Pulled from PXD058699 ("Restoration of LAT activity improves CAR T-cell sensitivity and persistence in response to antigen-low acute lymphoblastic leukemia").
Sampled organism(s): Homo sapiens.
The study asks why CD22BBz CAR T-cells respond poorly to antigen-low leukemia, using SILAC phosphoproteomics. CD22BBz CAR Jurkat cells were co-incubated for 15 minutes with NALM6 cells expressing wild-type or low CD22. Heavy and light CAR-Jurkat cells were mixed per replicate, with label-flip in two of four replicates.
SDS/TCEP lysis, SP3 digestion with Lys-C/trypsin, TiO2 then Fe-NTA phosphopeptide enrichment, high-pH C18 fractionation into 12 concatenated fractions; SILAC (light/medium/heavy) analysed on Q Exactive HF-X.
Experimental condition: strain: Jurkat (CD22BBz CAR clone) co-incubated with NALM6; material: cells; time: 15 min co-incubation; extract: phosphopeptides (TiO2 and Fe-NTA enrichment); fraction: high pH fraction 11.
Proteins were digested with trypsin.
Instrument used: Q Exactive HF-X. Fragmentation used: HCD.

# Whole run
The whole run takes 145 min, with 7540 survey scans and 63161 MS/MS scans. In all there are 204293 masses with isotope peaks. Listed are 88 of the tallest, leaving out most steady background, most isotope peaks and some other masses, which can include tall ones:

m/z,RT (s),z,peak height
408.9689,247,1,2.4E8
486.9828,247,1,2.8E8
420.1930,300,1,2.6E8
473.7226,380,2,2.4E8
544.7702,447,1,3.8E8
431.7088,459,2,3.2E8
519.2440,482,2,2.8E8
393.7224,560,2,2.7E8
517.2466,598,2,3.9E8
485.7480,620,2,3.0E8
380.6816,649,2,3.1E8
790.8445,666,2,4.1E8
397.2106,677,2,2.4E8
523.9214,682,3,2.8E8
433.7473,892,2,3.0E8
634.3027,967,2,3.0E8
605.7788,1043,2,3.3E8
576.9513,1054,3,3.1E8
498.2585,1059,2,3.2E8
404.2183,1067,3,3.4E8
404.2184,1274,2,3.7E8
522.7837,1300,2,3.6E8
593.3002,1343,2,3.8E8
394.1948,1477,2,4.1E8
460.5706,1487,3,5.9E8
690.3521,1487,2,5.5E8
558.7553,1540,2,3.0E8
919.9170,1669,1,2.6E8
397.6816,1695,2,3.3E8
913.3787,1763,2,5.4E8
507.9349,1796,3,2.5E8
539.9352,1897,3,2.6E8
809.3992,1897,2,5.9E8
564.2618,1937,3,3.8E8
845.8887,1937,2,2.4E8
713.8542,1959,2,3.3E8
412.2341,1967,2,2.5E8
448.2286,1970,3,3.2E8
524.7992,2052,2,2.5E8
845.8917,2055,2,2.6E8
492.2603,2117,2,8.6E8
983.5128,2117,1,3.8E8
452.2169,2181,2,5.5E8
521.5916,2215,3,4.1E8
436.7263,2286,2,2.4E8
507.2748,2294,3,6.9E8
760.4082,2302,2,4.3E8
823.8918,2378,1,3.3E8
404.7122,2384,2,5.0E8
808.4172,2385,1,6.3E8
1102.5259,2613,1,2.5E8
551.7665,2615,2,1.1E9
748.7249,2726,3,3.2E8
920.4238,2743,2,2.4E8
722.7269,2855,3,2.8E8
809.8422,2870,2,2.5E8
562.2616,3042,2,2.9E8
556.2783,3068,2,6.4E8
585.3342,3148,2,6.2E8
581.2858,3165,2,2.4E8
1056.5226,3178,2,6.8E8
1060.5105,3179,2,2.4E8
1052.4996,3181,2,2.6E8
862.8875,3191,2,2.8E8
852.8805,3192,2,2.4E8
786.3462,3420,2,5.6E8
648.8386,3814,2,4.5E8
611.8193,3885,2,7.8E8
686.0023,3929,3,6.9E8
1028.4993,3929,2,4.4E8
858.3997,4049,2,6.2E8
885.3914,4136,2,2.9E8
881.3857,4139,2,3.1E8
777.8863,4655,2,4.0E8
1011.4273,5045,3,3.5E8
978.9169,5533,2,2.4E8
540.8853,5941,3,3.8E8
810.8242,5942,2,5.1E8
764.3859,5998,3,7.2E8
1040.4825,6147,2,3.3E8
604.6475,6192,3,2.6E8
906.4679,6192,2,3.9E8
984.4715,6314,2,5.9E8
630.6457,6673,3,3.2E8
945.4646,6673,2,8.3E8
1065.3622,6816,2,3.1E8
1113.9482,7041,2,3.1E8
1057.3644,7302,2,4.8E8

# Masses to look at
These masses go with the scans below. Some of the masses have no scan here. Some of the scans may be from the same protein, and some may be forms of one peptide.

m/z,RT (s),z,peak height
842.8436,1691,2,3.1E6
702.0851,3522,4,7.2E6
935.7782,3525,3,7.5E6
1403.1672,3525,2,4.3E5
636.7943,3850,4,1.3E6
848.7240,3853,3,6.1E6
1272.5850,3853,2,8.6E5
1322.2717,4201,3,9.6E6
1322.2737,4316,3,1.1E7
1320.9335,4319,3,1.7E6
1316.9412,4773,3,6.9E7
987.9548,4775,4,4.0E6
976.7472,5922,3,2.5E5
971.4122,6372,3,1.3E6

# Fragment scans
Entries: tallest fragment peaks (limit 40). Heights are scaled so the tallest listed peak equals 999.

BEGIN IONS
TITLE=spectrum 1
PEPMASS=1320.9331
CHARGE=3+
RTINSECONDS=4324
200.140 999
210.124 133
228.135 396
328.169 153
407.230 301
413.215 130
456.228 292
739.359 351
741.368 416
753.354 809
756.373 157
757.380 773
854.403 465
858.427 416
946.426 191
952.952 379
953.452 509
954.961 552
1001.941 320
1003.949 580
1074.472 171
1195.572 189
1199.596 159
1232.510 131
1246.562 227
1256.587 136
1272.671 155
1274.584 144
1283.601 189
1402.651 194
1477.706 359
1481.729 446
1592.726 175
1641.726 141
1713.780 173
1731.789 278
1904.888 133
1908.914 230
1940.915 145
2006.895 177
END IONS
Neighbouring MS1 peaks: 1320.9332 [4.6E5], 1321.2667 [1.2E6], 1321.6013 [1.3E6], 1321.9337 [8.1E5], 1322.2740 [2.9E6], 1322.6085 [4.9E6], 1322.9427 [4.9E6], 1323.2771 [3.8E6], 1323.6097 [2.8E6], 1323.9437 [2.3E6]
Interpreted peaks:
200.140  a2+
753.354  y6+
953.452  y18-H3PO4++ isotope
854.403  y7+
228.135  b2+
952.952  y18-H3PO4++
1477.706  y13+
739.359  y13++
1001.941  y18++
407.230  b4-NH3+
1283.601  b13-H2O+
1195.572  y10+
756.373  b7+
1940.915  b20-H2O+
1904.888  y18-H3PO4+
210.124  b2-H2O+
413.215  y3+
Candidates, best first:
1) QVPVM[+15.9949]QGTGMQGASIQGGSQPGGFS[+79.9663]PGQNQVTPQDHEK (prob. 50%)
2) QVPVMQGTGM[+15.9949]QGASIQGGSQPGGFS[+79.9663]PGQNQVTPQDHEK (prob. 10%)
These differ only in where the modification sits.

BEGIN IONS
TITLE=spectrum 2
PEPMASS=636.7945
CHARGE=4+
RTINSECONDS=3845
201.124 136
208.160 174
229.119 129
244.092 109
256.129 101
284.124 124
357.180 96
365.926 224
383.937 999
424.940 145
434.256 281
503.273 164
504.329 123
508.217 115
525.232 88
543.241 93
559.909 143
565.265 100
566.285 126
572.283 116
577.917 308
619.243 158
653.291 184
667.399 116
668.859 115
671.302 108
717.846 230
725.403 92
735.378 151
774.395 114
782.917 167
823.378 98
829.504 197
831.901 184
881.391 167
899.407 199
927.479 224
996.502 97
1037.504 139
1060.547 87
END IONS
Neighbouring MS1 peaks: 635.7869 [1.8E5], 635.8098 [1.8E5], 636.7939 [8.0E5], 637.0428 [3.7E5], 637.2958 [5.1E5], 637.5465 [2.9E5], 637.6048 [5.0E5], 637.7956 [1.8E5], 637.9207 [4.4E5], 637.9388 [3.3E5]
Interpreted peaks:
434.256  y4+
717.846  y13-H3PO4++
927.479  y8+
899.407  b10+
829.504  y8-H3PO4+
653.291  b8-H2O+
831.901  y15-H3PO4++
208.160  y2+
503.273  y5-H3PO4+
201.124  internal LS
229.119  internal LD
284.124  internal PEG
774.395  y14-H3PO4++
244.092  internal GEG
671.302  b8+
256.129  b3+
823.378  y14++
996.502  y9-H3PO4+
357.180  b4+
543.241  b6+
525.232  b6-H2O+
Candidates, best first:
1) GPTTGEGALDLSDVHS[+79.9663]PPK[+4.0251]S[+79.9663]PEGK[+4.0251] (prob. 90%)
2) GPTTGEGALDLS[+79.9663]DVHSPPK[+4.0251]S[+79.9663]PEGK[+4.0251] (prob. 10%)
These differ only in where the modification sits.

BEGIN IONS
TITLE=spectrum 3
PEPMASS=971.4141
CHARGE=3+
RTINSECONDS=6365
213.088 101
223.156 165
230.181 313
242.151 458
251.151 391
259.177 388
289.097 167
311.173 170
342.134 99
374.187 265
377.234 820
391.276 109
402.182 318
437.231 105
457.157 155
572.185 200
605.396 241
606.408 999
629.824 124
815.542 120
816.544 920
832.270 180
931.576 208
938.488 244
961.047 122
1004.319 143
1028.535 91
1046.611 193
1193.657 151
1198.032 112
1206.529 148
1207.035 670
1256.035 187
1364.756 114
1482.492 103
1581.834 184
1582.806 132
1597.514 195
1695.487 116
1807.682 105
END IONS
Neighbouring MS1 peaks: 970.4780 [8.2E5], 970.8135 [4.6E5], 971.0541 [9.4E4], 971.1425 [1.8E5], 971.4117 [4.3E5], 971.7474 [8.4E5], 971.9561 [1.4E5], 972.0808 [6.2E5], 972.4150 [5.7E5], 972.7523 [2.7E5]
Interpreted peaks:
606.408  y5+
816.544  y7+
377.234  y3+
1207.035  y21-H3PO4++
242.151  b3+
402.182  b4+
230.181  internal PK[+4.0251]
374.187  a4+
931.576  y8+
572.185  internal PDEDD
1046.611  y9+
1256.035  y21++
457.157  internal PDED
1193.657  y10+
213.088  internal PD
Candidates, best first:
1) AGLC[+57.0215]PDEDDMEGDS[+79.9663]FFDDPIPK[+4.0251]PEK[+4.0251] (prob. 90%)

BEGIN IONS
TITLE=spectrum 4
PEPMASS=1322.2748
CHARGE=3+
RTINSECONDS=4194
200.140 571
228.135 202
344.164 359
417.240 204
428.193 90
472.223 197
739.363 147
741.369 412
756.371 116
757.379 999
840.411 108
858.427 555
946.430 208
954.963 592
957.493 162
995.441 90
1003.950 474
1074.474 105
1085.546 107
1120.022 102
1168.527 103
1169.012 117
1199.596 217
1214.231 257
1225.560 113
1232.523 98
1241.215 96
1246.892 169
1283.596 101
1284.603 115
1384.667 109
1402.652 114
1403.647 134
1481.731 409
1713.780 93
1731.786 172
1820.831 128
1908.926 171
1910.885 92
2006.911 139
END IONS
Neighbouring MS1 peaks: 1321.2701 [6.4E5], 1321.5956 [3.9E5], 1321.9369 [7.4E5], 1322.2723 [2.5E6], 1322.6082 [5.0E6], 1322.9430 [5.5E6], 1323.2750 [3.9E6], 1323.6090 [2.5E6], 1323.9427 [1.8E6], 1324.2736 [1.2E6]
Interpreted peaks:
757.379  y6+
954.963  y18-H3PO4++
200.140  a2+
858.427  y7+
1003.950  y18++
741.369  y13++
1481.731  y13+
344.164  internal PVM[+15.9949]
1199.596  y10+
417.240  y3+
228.135  b2+
472.223  internal PVM[+15.9949]Q
1908.926  y18-H3PO4+
957.493  y8+
739.363  y6-H2O+
2006.911  y18+
756.371  b7+
1284.603  b13-H2O+ isotope
1384.667  y12+
840.411  y7-H2O+
1085.546  y9+
1168.527  y22++
1283.596  b13-H2O+
995.441  y18-NH3++
Candidates, best first:
1) QVPVM[+15.9949]QGTGMQGASIQGGSQPGGFS[+79.9663]PGQNQVTPQDHEK[+4.0251] (prob. 80%)
2) QVPVMQGTGM[+15.9949]QGASIQGGSQPGGFS[+79.9663]PGQNQVTPQDHEK[+4.0251] (prob. 10%)
These differ only in where the modification sits.

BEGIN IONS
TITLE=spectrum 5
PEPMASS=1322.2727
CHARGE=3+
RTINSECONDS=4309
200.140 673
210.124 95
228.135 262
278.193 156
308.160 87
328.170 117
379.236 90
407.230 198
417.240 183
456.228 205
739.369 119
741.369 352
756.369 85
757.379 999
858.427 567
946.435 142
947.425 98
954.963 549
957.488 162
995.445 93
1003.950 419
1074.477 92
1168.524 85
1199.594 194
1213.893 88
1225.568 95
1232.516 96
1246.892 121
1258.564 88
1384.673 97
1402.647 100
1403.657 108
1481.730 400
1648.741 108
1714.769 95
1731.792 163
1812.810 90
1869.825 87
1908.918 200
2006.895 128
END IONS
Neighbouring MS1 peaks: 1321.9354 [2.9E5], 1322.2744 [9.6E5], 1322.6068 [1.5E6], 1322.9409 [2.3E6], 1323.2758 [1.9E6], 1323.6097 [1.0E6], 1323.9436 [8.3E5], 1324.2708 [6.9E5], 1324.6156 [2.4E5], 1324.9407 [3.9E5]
Interpreted peaks:
757.379  y6+
200.140  a2+
858.427  y7+
954.963  y18-H3PO4++
1003.950  y18++
1481.730  y13+
741.369  y13++
228.135  b2+
1908.918  y18-H3PO4+
407.230  b4-NH3+
1199.594  y10+
417.240  y3+
957.488  y8+
2006.895  y18+
739.369  y6-H2O+
1648.741  y14+
1384.673  y12+
210.124  b2-H2O+
995.445  y18-NH3++
308.160  b3-NH3+
756.369  b7+
1168.524  y22++
Candidates, best first:
1) QVPVM[+15.9949]QGTGMQGASIQGGSQPGGFS[+79.9663]PGQNQVTPQDHEK[+4.0251] (prob. 65%)
2) QVPVMQGTGM[+15.9949]QGASIQGGSQPGGFS[+79.9663]PGQNQVTPQDHEK[+4.0251] (prob. 25%)
These differ only in where the modification sits.

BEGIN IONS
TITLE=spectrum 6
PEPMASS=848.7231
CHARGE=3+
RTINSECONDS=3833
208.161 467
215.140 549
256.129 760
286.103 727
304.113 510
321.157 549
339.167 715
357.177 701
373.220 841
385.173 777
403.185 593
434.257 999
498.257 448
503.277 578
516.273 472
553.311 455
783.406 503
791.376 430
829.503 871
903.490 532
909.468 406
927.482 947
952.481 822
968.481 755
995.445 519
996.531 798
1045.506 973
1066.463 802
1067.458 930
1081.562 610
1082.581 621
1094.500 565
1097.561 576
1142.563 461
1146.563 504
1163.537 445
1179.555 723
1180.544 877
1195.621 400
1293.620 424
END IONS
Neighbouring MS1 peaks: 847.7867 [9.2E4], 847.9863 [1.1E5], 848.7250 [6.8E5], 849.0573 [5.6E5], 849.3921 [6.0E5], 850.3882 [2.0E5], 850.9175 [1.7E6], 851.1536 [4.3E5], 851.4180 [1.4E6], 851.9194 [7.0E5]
The same neutral mass as scan 2, in a different charge state and at about the same time. Shared peaks include scan 2's b3+, b4+, y2+, y4+ and y8+.
Interpreted peaks:
434.257  y4+
1045.506  y20-H3PO4++
927.482  y8+
829.503  y8-H3PO4+
952.481  y18-H3PO4++
256.129  b3+
339.167  b4-H2O+
357.177  b4+
503.277  y5-H3PO4+
1094.500  y20++
1146.563  y22-H3PO4++
208.161  y2+
909.468  y8-H2O+
Candidates, best first:
1) GPTTGEGALDLSDVHS[+79.9663]PPK[+4.0251]S[+79.9663]PEGK[+4.0251] (prob. 85%)

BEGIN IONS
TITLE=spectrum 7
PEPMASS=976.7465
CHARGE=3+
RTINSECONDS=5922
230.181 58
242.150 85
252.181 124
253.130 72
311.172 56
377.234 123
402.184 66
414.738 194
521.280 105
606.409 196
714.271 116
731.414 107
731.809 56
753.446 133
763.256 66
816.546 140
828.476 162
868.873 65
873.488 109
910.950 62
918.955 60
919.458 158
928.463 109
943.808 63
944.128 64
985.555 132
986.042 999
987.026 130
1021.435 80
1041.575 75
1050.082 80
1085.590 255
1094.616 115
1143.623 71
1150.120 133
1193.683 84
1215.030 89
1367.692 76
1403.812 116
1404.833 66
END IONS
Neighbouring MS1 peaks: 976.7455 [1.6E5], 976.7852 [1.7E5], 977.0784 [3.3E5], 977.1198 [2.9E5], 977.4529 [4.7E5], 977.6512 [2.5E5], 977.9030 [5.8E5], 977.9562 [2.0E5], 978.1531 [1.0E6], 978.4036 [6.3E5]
Compared with scan 3, this peptide measures about 16.00 Da heavier. The peaks in common include scan 3's b3+, b4+, y3+, y5+, y7+ and y10+.
Interpreted peaks:
606.409  y5+
816.546  y7+
377.234  y3+
1215.030  y21-H3PO4++
242.150  b3+
1193.683  y10+
402.184  b4+
Candidates, best first:
1) AGLC[+57.0215]PDEDDM[+15.9949]EGDS[+79.9663]FFDDPIPK[+4.0251]PEK[+4.0251] (prob. 90%)

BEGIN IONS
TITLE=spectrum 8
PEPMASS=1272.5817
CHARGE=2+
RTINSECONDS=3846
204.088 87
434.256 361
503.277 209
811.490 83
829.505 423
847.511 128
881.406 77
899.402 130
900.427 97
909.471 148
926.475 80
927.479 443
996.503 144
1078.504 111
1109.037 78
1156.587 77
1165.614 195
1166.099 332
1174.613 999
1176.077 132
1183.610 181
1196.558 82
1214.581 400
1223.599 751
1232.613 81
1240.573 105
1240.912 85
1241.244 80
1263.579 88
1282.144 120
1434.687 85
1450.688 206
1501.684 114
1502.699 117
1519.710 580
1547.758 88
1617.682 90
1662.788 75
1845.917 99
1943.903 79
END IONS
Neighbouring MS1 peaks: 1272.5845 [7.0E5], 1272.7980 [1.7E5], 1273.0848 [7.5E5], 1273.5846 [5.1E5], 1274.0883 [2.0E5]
Same neutral mass as scan 2, at another charge and at about the same time. Recurring here: scan 2's b10+, y4+ and y8+.
Interpreted peaks:
1223.599  precursor-H3PO4++
1519.710  b16-H3PO4+
927.479  y8+
829.505  y8-H3PO4+
434.256  y4+
503.277  y5-H3PO4+
1450.688  b15+
909.471  y8-H2O+
996.503  y9-H3PO4+
899.402  b10+
1845.917  b19-H3PO4+
1617.682  b16+
1547.758  y14-H3PO4+
1263.579  precursor-H2O++
1434.687  y13-H3PO4+
1943.903  b19+
881.406  b10-H2O+
1662.788  y15-H3PO4+
Candidates, best first:
1) GPTTGEGALDLSDVHS[+79.9663]PPK[+4.0251]S[+79.9663]PEGK[+4.0251] (prob. 85%)

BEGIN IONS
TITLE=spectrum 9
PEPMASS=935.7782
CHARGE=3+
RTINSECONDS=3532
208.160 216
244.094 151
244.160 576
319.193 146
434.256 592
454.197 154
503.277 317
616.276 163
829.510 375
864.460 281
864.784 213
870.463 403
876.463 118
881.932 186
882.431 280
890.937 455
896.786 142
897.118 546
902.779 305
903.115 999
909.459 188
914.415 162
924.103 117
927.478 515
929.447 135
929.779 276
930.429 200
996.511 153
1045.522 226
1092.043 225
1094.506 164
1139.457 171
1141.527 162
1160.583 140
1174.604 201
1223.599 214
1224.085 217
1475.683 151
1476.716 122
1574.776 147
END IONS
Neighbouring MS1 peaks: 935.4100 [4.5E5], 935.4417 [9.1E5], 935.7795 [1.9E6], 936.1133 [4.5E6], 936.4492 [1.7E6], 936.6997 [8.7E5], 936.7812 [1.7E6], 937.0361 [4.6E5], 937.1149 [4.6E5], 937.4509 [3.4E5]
Compared with scan 2, the neutral mass is about 261.16 Da heavier. Recurring here: that scan's y2+, y4+ and y8+. Shifted by that mass: scan 2's b10+ to 1160.583 (b12+ here).
Interpreted peaks:
903.115  precursor-H3PO4+++
434.256  y4+
244.160  b2-H2O+
927.478  y8+
890.937  b18-H3PO4++
829.510  y8-H3PO4+
503.277  y5-H3PO4+
929.779  precursor-H2O+++
1045.522  y20-H3PO4++
208.160  y2+
1223.599  y24-H3PO4++
909.459  y8-H2O+
1094.506  y20++
616.276  y10++
996.511  y9-H3PO4+
244.094  internal GEG
1574.776  b16+
319.193  b3+
1160.583  b12+
Candidates, best first:
1) EK[+4.0251]GPTTGEGALDLSDVHS[+79.9663]PPK[+4.0251]S[+79.9663]PEGK[+4.0251] (prob. 90%)

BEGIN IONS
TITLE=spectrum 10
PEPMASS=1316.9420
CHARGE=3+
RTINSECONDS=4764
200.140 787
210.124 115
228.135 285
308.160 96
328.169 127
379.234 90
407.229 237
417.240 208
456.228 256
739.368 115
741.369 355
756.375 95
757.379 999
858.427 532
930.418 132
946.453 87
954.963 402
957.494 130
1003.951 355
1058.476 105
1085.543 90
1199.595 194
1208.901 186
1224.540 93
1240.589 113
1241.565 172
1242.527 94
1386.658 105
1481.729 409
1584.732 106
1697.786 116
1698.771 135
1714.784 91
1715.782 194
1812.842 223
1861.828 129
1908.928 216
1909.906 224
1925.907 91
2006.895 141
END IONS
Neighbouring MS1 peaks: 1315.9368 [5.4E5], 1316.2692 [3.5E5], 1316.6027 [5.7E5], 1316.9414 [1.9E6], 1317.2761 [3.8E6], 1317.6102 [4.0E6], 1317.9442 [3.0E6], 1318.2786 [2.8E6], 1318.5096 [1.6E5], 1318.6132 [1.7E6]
Interpreted peaks:
757.379  y6+
200.140  a2+
858.427  y7+
1481.729  y13+
954.963  y18-H3PO4++
741.369  y13++
1003.951  y18++
228.135  b2+
456.228  internal PVMQ
407.229  b4-NH3+
1908.928  y18-H3PO4+
417.240  y3+
1199.595  y10+
2006.895  y18+
957.494  y8+
328.169  internal PVM
210.124  b2-H2O+
739.368  y6-H2O+
1584.732  y32-H3PO4++
308.160  b3-NH3+
Candidates, best first:
1) QVPVMQGTGMQGASIQGGSQPGGFS[+79.9663]PGQNQVTPQDHEK[+4.0251] (prob. 90%)

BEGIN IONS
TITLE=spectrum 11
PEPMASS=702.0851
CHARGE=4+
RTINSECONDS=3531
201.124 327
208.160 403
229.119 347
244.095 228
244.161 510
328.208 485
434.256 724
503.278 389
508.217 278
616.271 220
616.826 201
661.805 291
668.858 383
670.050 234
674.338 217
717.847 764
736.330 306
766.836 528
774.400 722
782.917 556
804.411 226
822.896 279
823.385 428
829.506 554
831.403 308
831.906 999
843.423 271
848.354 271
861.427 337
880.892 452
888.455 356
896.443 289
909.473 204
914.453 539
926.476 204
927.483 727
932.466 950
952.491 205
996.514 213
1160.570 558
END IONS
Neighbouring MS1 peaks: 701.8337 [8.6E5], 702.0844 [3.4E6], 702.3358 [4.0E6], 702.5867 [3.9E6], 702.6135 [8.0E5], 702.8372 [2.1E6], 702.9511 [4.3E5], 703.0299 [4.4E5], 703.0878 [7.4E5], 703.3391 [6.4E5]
The same neutral mass as scan 9, in a different charge state and at about the same time. Recurring here: that scan's b12+, y2+, y4+, y8+ and y10++.
Interpreted peaks:
831.906  y15-H3PO4++
932.466  b10+
717.847  y13-H3PO4++
927.483  y8+
434.256  y4+
774.400  y14-H3PO4++
1160.570  b12+
829.506  y8-H3PO4+
914.453  b10-H2O+
766.836  y13++
244.161  b2-H2O+
880.892  y15++
823.385  y14++
208.160  y2+
503.278  y5-H3PO4+
888.455  y16-H3PO4++
229.119  internal LD
861.427  b9+
201.124  internal LS
843.423  b9-H2O+
244.095  internal GEG
804.411  b8+
616.271  y10++
674.338  y12-H3PO4++
996.514  y9-H3PO4+
909.473  y8-H2O+
616.826  y11-H3PO4++
Candidates, best first:
1) EK[+4.0251]GPTTGEGALDLSDVHS[+79.9663]PPK[+4.0251]S[+79.9663]PEGK[+4.0251] (prob. 99%)

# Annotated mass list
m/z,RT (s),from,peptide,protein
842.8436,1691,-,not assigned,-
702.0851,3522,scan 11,EK[+4.0251]GPTTGEGALDLSDVHS[+79.9663]PPK[+4.0251]S[+79.9663]PEGK[+4.0251],CEP43
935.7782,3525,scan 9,EK[+4.0251]GPTTGEGALDLSDVHS[+79.9663]PPK[+4.0251]S[+79.9663]PEGK[+4.0251],CEP43
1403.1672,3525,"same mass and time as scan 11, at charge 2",EK[+4.0251]GPTTGEGALDLSDVHS[+79.9663]PPK[+4.0251]S[+79.9663]PEGK[+4.0251],CEP43
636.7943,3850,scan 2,GPTTGEGALDLSDVHS[+79.9663]PPK[+4.0251]S[+79.9663]PEGK[+4.0251] (site uncertain),CEP43
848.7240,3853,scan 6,GPTTGEGALDLSDVHS[+79.9663]PPK[+4.0251]S[+79.9663]PEGK[+4.0251],CEP43
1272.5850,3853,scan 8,GPTTGEGALDLSDVHS[+79.9663]PPK[+4.0251]S[+79.9663]PEGK[+4.0251],CEP43
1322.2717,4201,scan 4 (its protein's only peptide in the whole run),QVPVM[+15.9949]QGTGMQGASIQGGSQPGGFS[+79.9663]PGQNQVTPQDHEK[+4.0251] (site uncertain),CSTF2 (rests on one peptide)
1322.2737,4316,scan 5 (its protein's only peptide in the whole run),QVPVM[+15.9949]QGTGMQGASIQGGSQPGGFS[+79.9663]PGQNQVTPQDHEK[+4.0251] (site uncertain),CSTF2 (rests on one peptide)
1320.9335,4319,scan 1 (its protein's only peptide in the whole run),QVPVM[+15.9949]QGTGMQGASIQGGSQPGGFS[+79.9663]PGQNQVTPQDHEK (uncertain),"CSTF2, if the peptide is right (rests on one peptide)"
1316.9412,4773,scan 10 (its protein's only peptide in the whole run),QVPVMQGTGMQGASIQGGSQPGGFS[+79.9663]PGQNQVTPQDHEK[+4.0251],CSTF2 (rests on one peptide)
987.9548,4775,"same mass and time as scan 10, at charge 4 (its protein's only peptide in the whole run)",QVPVMQGTGMQGASIQGGSQPGGFS[+79.9663]PGQNQVTPQDHEK[+4.0251],CSTF2 (rests on one peptide)
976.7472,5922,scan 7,AGLC[+57.0215]PDEDDM[+15.9949]EGDS[+79.9663]FFDDPIPK[+4.0251]PEK[+4.0251],CEP43
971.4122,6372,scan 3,AGLC[+57.0215]PDEDDMEGDS[+79.9663]FFDDPIPK[+4.0251]PEK[+4.0251],CEP43

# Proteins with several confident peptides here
- Scans 2, 3, 6, 7, 8, 9 and 11: 3 peptides of Centrosomal protein 43 (CEP43, O95684). These scans cover residues 139-164 and 241-265 of its 399 residues.